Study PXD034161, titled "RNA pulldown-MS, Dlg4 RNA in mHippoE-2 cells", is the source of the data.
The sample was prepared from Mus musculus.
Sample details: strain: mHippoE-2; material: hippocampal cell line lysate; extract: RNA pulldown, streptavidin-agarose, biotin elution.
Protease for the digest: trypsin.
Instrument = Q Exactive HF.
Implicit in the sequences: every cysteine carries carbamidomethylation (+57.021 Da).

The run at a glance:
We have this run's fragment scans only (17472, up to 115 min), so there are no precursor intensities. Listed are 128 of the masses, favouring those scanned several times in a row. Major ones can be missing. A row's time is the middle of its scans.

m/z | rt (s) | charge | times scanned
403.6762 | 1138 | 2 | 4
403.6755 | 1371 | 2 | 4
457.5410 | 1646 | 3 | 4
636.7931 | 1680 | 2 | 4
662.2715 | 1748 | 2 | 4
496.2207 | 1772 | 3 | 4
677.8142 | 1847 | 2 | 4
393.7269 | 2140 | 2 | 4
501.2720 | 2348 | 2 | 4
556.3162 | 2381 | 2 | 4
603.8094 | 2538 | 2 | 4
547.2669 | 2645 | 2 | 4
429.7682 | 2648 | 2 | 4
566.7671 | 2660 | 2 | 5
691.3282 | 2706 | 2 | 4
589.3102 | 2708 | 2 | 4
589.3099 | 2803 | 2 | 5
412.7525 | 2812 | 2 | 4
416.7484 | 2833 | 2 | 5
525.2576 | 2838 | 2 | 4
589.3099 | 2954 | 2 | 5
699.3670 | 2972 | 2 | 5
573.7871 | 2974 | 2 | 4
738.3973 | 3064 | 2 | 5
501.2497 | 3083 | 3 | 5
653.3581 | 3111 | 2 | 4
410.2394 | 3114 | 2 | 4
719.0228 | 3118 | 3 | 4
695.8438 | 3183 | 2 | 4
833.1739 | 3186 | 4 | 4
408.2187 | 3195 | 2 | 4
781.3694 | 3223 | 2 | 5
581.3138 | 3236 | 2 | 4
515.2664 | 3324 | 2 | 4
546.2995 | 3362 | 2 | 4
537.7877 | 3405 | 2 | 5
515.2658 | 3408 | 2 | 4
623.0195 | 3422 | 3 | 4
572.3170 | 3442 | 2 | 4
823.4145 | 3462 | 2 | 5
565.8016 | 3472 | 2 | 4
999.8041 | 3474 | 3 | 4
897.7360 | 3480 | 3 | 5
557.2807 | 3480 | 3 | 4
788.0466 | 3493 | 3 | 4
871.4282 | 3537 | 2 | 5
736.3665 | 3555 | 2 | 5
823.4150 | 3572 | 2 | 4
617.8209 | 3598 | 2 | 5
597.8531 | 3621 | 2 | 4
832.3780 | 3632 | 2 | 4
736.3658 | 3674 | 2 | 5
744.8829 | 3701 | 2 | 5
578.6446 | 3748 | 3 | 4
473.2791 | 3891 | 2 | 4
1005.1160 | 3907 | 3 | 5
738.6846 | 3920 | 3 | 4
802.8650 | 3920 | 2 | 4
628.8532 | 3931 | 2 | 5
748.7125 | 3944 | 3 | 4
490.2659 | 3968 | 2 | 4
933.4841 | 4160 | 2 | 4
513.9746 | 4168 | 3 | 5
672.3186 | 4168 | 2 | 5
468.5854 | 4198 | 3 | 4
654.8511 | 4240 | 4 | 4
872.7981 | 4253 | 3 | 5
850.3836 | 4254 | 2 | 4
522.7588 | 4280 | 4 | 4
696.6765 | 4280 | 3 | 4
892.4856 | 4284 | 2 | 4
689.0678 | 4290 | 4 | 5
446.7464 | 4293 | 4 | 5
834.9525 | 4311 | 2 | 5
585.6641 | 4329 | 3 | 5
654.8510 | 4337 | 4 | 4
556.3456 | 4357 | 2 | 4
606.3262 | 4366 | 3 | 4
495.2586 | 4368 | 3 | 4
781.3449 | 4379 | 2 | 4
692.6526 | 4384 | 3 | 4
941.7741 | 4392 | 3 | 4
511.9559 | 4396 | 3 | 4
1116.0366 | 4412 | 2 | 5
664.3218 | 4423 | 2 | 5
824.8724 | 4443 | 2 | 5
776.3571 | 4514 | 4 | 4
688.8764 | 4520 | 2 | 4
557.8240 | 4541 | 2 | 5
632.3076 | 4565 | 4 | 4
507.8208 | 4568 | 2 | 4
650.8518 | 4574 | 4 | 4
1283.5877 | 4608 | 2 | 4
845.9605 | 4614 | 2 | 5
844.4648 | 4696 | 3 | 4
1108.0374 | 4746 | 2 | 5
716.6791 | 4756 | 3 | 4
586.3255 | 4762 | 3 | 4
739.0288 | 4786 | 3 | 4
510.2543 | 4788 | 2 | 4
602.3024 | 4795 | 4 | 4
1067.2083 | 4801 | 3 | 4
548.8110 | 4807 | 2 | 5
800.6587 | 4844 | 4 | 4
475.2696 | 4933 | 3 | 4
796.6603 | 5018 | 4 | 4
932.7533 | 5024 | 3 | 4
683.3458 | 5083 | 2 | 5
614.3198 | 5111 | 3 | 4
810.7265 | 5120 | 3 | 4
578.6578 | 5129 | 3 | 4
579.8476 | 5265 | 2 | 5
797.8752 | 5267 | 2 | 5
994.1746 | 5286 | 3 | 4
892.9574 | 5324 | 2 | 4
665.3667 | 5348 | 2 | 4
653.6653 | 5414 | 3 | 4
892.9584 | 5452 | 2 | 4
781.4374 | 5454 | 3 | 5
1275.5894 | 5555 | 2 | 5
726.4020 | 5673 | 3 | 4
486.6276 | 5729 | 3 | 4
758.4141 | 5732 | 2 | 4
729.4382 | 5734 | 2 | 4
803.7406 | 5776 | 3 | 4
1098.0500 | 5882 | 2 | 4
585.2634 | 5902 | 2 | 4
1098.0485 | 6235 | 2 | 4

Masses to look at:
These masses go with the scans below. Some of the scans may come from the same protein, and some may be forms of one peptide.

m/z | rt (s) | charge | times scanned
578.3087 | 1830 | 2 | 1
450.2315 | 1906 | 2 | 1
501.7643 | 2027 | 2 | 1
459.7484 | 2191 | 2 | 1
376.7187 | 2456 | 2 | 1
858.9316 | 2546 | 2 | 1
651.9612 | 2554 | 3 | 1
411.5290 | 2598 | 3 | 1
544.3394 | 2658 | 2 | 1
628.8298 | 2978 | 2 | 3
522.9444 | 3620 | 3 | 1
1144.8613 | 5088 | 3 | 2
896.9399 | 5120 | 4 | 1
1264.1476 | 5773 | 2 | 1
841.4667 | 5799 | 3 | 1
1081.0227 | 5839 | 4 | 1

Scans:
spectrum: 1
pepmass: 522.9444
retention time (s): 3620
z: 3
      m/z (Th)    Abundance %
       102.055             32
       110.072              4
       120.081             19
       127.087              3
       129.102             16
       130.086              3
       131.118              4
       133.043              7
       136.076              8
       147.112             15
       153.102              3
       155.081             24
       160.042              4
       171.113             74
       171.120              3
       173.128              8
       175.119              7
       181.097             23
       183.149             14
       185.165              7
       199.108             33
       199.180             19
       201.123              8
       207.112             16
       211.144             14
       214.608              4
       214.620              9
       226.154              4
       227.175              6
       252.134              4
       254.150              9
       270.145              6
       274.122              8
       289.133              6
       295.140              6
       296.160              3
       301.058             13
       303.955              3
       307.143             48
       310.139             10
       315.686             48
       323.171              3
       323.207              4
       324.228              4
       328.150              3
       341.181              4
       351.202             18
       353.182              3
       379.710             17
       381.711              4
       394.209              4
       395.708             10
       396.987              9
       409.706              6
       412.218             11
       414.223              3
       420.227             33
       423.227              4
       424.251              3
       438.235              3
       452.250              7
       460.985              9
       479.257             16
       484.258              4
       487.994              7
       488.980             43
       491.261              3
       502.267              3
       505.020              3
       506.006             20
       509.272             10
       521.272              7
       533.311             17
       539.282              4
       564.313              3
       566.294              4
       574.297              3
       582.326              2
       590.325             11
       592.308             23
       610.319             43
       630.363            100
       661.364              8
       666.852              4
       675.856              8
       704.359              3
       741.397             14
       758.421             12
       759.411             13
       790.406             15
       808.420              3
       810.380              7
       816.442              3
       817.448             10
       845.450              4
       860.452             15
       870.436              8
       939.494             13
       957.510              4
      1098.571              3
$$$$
Leading candidate: TPPGVSAPTEPLLCK - near certain, 98%
Ion assignments:
y5 630.363
a2 171.113
y5(2+) 315.686
y2 307.143
b7 610.319
b2 199.108
y3 420.227
E immonium 102.055
PG internal 155.081
b7-H2O 592.308
b2-H2O 181.097
LL-CO internal 199.180
PPGV internal 351.202
y4 533.311
y1-H2O 129.102
y8(2+) 479.257
y1 147.112
b9-H2O 790.406
y7 860.452
PL internal 211.144
PL-CO internal 183.149
y6-H2O 741.397
y6 759.411
y8-H2O 939.494
PGVSA internal 412.218
PPGVSA internal 509.272
PTE-H2O internal 310.139
PGV internal 254.150
LC internal 274.122
y13-H2O(2+) 675.856
b6-H2O 521.272
b5 452.250
C(cam) immonium 133.043
APT internal 270.145
y2-H2O 289.133
LL internal 227.175
b6 539.282
PLL internal 324.228
PLLC internal 484.258
PPG internal 252.134
y8 957.510
PGVS internal 341.181
PPGVS internal 438.235
PTE internal 328.150
b3 296.160
y1-NH3 130.086
PG-CO internal 127.087
b9 808.420
b4 353.182
a7 582.326

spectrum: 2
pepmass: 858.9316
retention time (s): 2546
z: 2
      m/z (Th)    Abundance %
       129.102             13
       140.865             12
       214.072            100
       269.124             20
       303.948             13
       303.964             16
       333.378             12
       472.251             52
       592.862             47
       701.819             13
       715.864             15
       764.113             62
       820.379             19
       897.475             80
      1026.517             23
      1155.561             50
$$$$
Leading candidate: GASAFKEEPQTVPEAR - very likely, 90%
Ion assignments:
y8 897.475
y4 472.251
y10 1155.561
y9 1026.517
b4-H2O 269.124
b8 820.379
y12(2+) 715.864

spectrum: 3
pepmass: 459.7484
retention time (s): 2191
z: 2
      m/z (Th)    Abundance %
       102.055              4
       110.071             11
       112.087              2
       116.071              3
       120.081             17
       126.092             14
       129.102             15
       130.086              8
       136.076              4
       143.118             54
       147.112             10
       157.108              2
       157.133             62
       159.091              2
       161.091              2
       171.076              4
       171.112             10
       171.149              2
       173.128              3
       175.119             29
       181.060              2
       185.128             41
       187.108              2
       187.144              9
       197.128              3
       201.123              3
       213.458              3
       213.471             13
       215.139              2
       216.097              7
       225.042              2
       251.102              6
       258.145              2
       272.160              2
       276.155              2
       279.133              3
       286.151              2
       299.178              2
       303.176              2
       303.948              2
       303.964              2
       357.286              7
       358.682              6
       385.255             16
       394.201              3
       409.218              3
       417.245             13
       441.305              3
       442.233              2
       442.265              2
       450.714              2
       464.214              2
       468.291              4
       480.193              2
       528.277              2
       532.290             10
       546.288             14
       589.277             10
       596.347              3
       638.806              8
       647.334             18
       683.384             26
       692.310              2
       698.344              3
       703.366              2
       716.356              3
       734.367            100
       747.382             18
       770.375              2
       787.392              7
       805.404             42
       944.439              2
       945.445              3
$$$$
Leading candidate: LASTELER - near certain, 99%
Ion assignments:
y6 734.367
a2 157.133
y7 805.404
b2 185.128
y1 175.119
y5 647.334
y4 546.288
y3 417.245
y7-H2O 787.392
y6-H2O(2+) 358.682
E immonium 102.055
y6-H2O 716.356
y7-H2O(2+) 394.201
R-NH3 immonium 112.087
y4-H2O 528.277
y2-H2O 286.151
b3 272.160
y1-H2O 157.108

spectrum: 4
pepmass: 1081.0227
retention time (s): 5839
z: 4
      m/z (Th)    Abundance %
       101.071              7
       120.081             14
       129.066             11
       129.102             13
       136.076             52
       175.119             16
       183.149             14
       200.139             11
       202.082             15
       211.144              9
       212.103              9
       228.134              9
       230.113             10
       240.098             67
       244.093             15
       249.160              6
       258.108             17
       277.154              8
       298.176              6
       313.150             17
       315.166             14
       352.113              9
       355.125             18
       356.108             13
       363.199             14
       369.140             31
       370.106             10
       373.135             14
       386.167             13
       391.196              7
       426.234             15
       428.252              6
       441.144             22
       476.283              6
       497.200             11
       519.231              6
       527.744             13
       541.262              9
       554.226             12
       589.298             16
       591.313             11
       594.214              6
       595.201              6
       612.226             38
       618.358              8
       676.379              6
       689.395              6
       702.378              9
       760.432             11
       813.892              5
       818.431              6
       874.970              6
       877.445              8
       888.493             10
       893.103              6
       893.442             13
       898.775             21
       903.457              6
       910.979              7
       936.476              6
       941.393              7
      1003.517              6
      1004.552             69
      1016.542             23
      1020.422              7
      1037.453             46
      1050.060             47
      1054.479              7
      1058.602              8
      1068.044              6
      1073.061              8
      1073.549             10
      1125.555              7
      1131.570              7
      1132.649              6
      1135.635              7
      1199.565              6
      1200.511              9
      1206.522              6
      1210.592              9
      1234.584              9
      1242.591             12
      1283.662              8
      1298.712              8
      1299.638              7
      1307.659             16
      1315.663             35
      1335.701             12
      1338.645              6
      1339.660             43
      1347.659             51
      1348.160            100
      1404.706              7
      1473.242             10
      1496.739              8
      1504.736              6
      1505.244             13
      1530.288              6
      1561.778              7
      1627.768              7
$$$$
Leading candidate: [-17.0265]-QQEQDPTNLYISNLPLSM[+15.9949]DEQELENM[+15.9949]LKPFGQVISTR - near certain, 99%
Ion assignments:
y23(2+) iso1 1348.160
y9 1004.552
b2 240.098
Y immonium 136.076
y23(2+) 1347.659
b9 1037.453
b5 612.226
y23-CH4SO(2+) 1315.663
b3 369.140
y23(3+) 898.775
EQD-H2O internal 355.125
PTN internal 313.150
PTNLY internal 589.298
y1 175.119
PTNL internal 426.234
y3 363.199
ISN internal 315.166
F immonium 120.081
EQD internal 373.135
y26(2+) iso1 1505.244
QEQ internal 386.167
y21(2+) 1242.591
y7 760.432
b4 497.200
y21-CH4SO(2+) 1210.592
PTNLYI internal 702.378
a2 212.103
b10 1200.511
b3-NH3 352.113
b9-NH3 1020.422
b14 1627.768
y19(2+) 1125.555
Q immonium 101.071
NLY internal 391.196
b5-NH3 595.201
y18(2+) 1068.044
ISNL internal 428.252
y17(2+) 1003.517
y10 1132.649
y26(2+) 1504.736
y4 476.283
b5-H2O 594.214
y14(2+) 818.431
y24(3+) 936.476
y23-H2O(2+) 1338.645
PLS internal 298.176
y15(2+) 874.970

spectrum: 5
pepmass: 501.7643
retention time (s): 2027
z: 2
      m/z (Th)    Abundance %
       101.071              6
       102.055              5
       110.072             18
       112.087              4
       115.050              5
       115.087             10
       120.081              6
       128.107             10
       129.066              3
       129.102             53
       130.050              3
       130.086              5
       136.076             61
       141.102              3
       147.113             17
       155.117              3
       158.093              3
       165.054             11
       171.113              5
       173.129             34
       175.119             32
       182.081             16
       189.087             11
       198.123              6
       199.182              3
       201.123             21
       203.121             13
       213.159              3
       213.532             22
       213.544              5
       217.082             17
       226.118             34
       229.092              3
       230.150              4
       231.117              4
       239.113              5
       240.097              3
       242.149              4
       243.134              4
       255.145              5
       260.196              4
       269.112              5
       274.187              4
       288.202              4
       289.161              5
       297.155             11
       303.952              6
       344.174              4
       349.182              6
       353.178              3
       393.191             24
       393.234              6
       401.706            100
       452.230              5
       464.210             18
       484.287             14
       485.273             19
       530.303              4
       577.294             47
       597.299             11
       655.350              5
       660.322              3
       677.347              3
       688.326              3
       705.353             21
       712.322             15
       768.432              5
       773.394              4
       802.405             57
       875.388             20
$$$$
Leading candidate: VTPQIDSSR - near certain, 99%
Ion assignments:
y7(2+) 401.706
y7 802.405
y5 577.294
PQ internal 226.118
a2 173.129
y1 175.119
y7-NH3(2+) 393.191
y6 705.353
b2 201.123
y4 464.210
Q immonium 101.071
y3 349.182
PQ-CO internal 198.123
y8(2+) 452.230
y6-H2O(2+) 344.174
R-NH3 immonium 112.087
QI internal 242.149
y6-NH3 688.326
y6(2+) 353.178
y1-NH3 158.093

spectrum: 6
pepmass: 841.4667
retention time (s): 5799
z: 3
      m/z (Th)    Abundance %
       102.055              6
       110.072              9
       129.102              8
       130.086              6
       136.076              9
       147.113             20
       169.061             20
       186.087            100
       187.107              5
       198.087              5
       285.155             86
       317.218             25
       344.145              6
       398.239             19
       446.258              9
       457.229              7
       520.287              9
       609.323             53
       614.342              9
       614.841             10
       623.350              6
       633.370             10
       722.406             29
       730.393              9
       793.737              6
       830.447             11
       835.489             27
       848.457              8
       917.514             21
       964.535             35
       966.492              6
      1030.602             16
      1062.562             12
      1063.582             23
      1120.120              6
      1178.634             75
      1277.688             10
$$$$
Leading candidate: GQVLPAHTLLNTVDVELIYEGIK - near certain, 99%
Ion assignments:
b2 186.087
b3 285.155
y10 1178.634
y5 609.323
y8 964.535
y6 722.406
y7 835.489
y3 317.218
b9 917.514
y1 147.113
b2-NH3 169.061
b4 398.239
b10 1030.602
PAHTLL internal 633.370
b12-NH3(2+) 614.841
y11 1277.688
b14(2+) 730.393
Y immonium 136.076
PAHTL internal 520.287
b12-H2O(2+) 614.342
y4 446.258
H immonium 110.072
y1-H2O 129.102
DVEL internal 457.229
b12(2+) 623.350
y1-NH3 130.086
DVE internal 344.145
E immonium 102.055

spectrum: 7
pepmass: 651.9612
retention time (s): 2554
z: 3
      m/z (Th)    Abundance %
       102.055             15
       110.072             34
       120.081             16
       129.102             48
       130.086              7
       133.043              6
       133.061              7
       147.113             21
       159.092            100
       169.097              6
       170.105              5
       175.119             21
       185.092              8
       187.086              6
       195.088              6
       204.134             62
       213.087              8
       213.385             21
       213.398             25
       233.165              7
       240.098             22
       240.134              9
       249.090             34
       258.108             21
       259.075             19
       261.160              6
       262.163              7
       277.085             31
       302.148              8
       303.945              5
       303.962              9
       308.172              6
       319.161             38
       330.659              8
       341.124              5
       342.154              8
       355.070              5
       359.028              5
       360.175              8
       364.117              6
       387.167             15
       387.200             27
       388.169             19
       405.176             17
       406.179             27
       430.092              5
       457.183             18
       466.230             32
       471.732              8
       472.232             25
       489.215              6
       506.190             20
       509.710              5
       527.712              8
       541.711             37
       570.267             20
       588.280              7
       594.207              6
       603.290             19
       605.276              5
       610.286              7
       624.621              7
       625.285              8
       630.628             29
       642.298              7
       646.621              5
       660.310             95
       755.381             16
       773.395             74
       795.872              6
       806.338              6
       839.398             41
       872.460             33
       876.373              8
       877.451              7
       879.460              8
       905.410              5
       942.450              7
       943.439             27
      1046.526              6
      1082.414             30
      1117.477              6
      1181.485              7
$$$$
Leading candidate: M[+15.9949]ESTEKCEAVIGHFN[+0.9840]GK - near certain, 99%
Ion assignments:
y6 660.310
y7 773.395
y2 204.134
y1-H2O 129.102
y15(2+) 839.398
y3 319.161
b9(2+) 541.711
H immonium 110.072
a2 249.090
y8 872.460
y4 466.230
b2 277.085
b9 1082.414
precursor-CH4SO(3+) 630.628
y7(2+) 387.200
y1 147.113
b8(2+) 506.190
b2-H2O 259.075
y5 603.290
GHFN[+0.9840] internal 457.183
F immonium 120.081
E immonium 102.055
b2-CH4SO 213.087
y5(2+) 302.148
y6(2+) 330.659
GHF internal 342.154
b10 1181.485
y1-NH3 130.086
b10-CH4SO 1117.477
IGH internal 308.172
KCEA internal 489.215
GH internal 195.088
b5 594.207
C(cam) immonium 133.043
b3 364.117

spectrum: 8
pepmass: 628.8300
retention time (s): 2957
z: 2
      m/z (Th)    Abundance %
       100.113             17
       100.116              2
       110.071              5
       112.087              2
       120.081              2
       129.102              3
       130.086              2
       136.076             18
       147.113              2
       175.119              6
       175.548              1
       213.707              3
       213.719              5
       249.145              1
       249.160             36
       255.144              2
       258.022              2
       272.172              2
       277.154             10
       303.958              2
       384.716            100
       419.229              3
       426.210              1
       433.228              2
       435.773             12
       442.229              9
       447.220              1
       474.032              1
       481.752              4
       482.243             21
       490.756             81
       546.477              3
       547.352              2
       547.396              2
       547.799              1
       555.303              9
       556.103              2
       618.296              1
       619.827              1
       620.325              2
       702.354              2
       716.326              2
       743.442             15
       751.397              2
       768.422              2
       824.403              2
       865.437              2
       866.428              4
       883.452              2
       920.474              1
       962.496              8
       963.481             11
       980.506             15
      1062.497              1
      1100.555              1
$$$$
Leading candidate: YIPN[+0.9840]GRPWPR - near certain, 99%
Ion assignments:
y6(2+) 384.716
y8(2+) 490.756
a2 249.160
y8-NH3(2+) 482.243
Y immonium 136.076
y8 980.506
y8-NH3 963.481
b2 277.154
y7(2+) 442.229
y4 555.303
y1 175.119
y7-NH3 866.428
y2-NH3 255.144
y2 272.172
R-NH3 immonium 112.087
y7 883.452
y6 768.422
b6 702.354
y6-NH3 751.397
PN[+0.9840]GR internal 426.210
precursor-H2O(2+) 619.827

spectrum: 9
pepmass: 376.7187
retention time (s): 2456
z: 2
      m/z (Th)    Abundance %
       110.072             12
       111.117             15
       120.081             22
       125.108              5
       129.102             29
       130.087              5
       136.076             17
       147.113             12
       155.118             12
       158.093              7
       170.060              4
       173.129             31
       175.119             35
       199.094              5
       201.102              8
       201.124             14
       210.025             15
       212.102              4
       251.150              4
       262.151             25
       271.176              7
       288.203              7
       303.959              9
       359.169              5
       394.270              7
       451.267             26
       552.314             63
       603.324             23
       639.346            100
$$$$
Leading candidate: LSPNPPK - very likely, 85%
Ion assignments:
y6 639.346
y5 552.314
a2 173.129
y1-H2O 129.102
b2 201.124
y1 147.113
y1-NH3 130.087
PN internal 212.102

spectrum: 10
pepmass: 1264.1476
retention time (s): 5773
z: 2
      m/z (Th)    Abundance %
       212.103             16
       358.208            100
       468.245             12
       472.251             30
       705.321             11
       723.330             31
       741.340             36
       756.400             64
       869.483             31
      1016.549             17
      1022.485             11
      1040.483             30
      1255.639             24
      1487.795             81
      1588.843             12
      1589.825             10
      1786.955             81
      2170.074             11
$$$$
Leading candidate: [-17.0265]-QKVEGSEPTTPFNLFIGNLNPNK - very likely, 90%
Ion assignments:
y3 358.208
y16 1786.955
y13 1487.795
y7 756.400
b7 741.340
b7-H2O 723.330
y8 869.483
y4 472.251
b10 1040.483
precursor-NH3(2+) 1255.639
y9 1016.549
NP internal 212.103
b4 468.245
y14 1588.843
b10-H2O 1022.485
b20 2170.074

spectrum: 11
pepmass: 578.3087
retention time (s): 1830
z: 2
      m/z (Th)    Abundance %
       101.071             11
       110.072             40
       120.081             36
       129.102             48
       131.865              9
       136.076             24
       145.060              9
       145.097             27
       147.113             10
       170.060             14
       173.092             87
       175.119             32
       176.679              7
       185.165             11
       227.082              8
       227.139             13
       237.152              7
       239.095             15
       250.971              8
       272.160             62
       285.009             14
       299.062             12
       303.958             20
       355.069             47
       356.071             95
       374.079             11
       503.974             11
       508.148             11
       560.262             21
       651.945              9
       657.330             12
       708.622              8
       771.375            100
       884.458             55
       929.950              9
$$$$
Leading candidate: TAVLGGTASGHGK - very likely, 90%
Ion assignments:
y9 771.375
b2 173.092
b3 272.160
y10 884.458
y1-H2O 129.102
H immonium 110.072
a2 145.097
y7 657.330
y1 147.113
SG internal 145.060

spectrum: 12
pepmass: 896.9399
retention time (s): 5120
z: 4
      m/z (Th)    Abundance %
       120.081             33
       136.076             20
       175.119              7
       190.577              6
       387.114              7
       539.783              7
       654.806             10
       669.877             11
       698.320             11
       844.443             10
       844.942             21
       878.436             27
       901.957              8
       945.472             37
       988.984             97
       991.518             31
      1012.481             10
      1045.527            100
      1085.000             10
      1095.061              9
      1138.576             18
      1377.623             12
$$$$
Leading candidate: SYSRPSSIISDDSVLSSDSFDLLELQENRPAR via the M+1 peak - very likely, 90%
Ion assignments:
y18(2+) 1045.527
y17(2+) 988.984
y16(2+) 945.472
F immonium 120.081
b9 991.518
b8 878.436
y14(2+) iso1 844.942
Y immonium 136.076
y20(2+) 1138.576
b13-H2O 1377.623
b13(2+) 698.320
y11(2+) 669.877
y14(2+) 844.443
b12(2+) 654.806
y19(2+) 1095.061
y15(2+) 901.957
y1 175.119
b10(2+) 539.783

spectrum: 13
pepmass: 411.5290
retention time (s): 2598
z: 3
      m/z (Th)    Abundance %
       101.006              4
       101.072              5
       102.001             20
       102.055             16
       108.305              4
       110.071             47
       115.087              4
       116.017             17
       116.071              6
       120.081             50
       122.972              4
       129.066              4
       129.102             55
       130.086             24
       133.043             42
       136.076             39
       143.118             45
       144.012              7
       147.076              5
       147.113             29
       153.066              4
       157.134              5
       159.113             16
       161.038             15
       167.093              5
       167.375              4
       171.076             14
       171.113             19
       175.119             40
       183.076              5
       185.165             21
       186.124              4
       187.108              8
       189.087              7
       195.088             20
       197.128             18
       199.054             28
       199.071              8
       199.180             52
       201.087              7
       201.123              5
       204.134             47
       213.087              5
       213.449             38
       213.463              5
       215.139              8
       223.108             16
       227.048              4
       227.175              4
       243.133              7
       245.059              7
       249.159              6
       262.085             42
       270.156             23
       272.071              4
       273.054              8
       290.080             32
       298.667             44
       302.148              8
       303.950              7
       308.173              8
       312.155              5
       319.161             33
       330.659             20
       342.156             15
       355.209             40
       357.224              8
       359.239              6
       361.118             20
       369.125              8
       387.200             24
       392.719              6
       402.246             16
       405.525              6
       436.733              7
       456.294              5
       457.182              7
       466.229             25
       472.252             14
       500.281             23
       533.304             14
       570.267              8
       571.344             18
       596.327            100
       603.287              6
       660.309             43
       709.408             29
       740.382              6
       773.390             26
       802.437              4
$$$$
Relative to scan 7, the neutral mass is about 721.30 Da lighter. Shared peaks include scan 7's y3, y4, y5, y5(2+), y6, y6(2+), y7 and y7(2+). Moved by the same mass: scan 7's b9 to 361.118 (b3 here).
Leading candidate: CEAVIGHFN[+0.9840]GK - near certain, 99%
Ion assignments:
y1-H2O 129.102
F immonium 120.081
y2 204.134
H immonium 110.071
y6 660.309
a1 133.043
a2 262.085
y3 319.161
b2 290.080
y1 147.113
y7 773.390
y4 466.229
y1-NH3 130.086
y7(2+) 387.200
y6(2+) 330.659
b3 361.118
E immonium 102.055
GHF internal 342.156
y9(2+) 472.252
y2-NH3 187.108
y5(2+) 302.148
IGH internal 308.173
GHFN[+0.9840] internal 457.182
y8(2+) 436.733
y5 603.287
precursor-H2O(3+) 405.525
y2-H2O 186.124
b2-H2O 272.071

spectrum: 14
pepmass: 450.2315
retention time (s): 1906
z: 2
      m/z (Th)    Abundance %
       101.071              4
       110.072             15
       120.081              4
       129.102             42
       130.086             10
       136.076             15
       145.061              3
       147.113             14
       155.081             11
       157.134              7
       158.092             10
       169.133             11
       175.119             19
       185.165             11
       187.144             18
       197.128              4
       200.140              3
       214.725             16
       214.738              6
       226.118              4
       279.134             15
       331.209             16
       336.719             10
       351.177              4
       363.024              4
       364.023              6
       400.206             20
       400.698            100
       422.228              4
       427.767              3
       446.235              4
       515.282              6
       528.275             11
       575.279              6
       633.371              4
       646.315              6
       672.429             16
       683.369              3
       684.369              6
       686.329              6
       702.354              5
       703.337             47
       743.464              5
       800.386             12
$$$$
Leading candidate: VPGSSPAER - very likely, 95%
Ion assignments:
y8(2+) 400.698
y7 703.337
y1 175.119
y8 800.386
a2 169.133
y1-NH3 158.092
y6 646.315
b2 197.128

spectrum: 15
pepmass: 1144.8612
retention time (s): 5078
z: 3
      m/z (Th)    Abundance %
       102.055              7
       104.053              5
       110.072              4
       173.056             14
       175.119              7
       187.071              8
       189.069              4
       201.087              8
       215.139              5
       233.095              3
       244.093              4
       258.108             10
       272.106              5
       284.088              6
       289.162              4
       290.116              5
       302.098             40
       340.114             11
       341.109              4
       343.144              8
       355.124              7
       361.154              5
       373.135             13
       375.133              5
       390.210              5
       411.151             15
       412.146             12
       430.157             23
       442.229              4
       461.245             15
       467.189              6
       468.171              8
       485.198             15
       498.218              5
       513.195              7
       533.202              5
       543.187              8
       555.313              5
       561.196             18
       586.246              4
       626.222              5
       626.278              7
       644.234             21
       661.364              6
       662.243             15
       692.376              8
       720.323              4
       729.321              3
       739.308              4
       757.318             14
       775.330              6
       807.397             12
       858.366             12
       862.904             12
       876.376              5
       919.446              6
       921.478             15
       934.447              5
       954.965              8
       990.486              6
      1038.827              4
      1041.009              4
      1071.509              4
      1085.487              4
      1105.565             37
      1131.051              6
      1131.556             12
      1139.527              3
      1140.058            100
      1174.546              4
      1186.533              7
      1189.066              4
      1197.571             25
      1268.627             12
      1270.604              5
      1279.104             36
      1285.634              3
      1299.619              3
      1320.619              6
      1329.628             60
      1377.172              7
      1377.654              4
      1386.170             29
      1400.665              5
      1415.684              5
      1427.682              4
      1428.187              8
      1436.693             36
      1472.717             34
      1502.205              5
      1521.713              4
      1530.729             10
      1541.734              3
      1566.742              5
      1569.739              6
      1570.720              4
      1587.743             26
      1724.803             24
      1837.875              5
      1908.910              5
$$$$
Leading candidate: DGEAGMTLTYDPTTAALHN[+0.9840]GFYPSPYSIATNR - near certain, 99%
Ion assignments:
y21(2+) 1140.058
y24(2+) 1329.628
b3 302.098
y10 1105.565
y26(2+) 1436.693
y23(2+) 1279.104
y13 1472.717
y25(2+) 1386.170
y14 1587.743
y22(2+) 1197.571
y15 1724.803
b5 430.157
b7-H2O 644.234
b6 561.196
y8 921.478
y4 461.245
b7 662.243
b8-H2O 757.318
b2 173.056
b4 373.135
y21-H2O(2+) iso1 1131.556
b5-H2O 412.146
y15(2+) 862.904
y11 1268.627
b9-H2O 858.366
y7-NH3 807.397
y28(2+) 1530.729
GEA internal 258.108
y26-NH3(2+) 1428.187
b6-H2O 543.187
GE internal 187.071
y17(2+) 954.965
EA internal 201.087
y1 175.119
b4-H2O 355.124
y25-H2O(2+) 1377.172
E immonium 102.055
y6 661.364
b8 775.330
y18(2+) 990.486
b3-H2O 284.088
y14-H2O 1569.739
y21-H2O(2+) 1131.051
y24-H2O(2+) 1320.619
y16(2+) 919.446
b9 876.376
y3 390.210
y16 1837.875
y17 1908.910
GMT internal 290.116
y27(2+) 1502.205
a6 533.202
TL internal 215.139
AGMT internal 361.154
GMT-H2O internal 272.106
y12 1415.684
M immonium 104.053
PTTAAL internal 555.313
y26-H2O(2+) 1427.682
y2 289.162
y22-NH3(2+) 1189.066
y25-NH3(2+) 1377.654
y14-NH3 1570.720
y19(2+) 1041.009
PTTAA internal 442.229
y28-H2O(2+) 1521.713
GM internal 189.069
H immonium 110.072
MT internal 233.095

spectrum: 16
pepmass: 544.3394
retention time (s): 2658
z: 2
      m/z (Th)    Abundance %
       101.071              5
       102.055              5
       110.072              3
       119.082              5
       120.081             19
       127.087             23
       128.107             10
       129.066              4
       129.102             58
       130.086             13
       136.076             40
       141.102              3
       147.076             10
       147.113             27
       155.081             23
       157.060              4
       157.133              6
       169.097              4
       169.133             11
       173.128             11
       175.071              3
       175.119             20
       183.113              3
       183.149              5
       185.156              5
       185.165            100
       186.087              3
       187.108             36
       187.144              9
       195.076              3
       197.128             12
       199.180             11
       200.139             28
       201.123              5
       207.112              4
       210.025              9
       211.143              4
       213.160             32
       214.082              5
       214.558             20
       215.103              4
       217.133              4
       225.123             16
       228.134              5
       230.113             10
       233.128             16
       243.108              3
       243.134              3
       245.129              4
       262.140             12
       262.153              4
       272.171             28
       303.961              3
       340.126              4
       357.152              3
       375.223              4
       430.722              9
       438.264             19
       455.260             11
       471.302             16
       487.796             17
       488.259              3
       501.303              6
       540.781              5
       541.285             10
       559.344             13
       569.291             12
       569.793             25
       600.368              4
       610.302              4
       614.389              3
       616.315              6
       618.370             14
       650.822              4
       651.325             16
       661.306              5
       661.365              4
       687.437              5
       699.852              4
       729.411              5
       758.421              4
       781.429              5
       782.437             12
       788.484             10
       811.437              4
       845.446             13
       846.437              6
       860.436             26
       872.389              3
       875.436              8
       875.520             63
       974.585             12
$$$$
Leading candidate: IVSTKAILDK - near certain, 99%
Ion assignments:
a2 185.165
y8 875.520
y1-H2O 129.102
b2 213.160
y1 147.113
y8(2+) 438.264
y9(2+) 487.796
y1-NH3 130.086
y5 559.344
y2 262.140
y9 974.585
y7 788.484
y6 687.437
y3 375.223
b6 600.368

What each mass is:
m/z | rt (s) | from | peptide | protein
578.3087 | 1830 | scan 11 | TAVLGGTASGHGK | Axin1
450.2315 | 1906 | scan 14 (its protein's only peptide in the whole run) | VPGSSPAER | Predicted gene, 21025 (A0ABA7IXD5) (rests on one peptide)
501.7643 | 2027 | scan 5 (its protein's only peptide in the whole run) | VTPQIDSSR | Klf10 (rests on one peptide)
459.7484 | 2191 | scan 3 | LASTELER | Junb
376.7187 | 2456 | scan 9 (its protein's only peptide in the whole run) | LSPNPPK | Smarca2 (rests on one peptide)
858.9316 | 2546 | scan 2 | GASAFKEEPQTVPEAR | Junb
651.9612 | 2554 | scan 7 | M[+15.9949]ESTEKCEAVIGHFN[+0.9840]GK | Rbms1
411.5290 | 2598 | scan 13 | CEAVIGHFN[+0.9840]GK | Rbms1
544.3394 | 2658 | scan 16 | IVSTKAILDK | Rbms1 (or a close relative)
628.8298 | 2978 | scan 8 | YIPN[+0.9840]GRPWPR | Rbms1
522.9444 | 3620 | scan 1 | TPPGVSAPTEPLLCK | Rbms1
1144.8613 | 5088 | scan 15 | DGEAGMTLTYDPTTAALHN[+0.9840]GFYPSPYSIATNR | Rbms1
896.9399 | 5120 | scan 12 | SYSRPSSIISDDSVLSSDSFDLLELQENRPAR via the M+1 peak | Nuak1
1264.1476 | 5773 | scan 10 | [-17.0265]-QKVEGSEPTTPFNLFIGNLNPNK | Ncl
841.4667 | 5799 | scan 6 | GQVLPAHTLLNTVDVELIYEGIK | Acaca
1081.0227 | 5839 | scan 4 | [-17.0265]-QQEQDPTNLYISNLPLSM[+15.9949]DEQELENM[+15.9949]LKPFGQVISTR | Rbms1

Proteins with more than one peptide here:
- Scans 1, 4, 7, 8, 13, 15 and 16: 7 peptides of RNA-binding motif, single-stranded-interacting protein 1 (Rbms1, Q91W59). These scans cover residues 88-97, 135-171, 188-204, 208-222 and 237-278 of its 403 residues. 1 of the peptides could also come from a close relative.
- Scans 2 and 3: 2 peptides of Transcription factor JunB (Junb, P09450). These scans cover residues 82-89 and 232-247 of its 344 residues.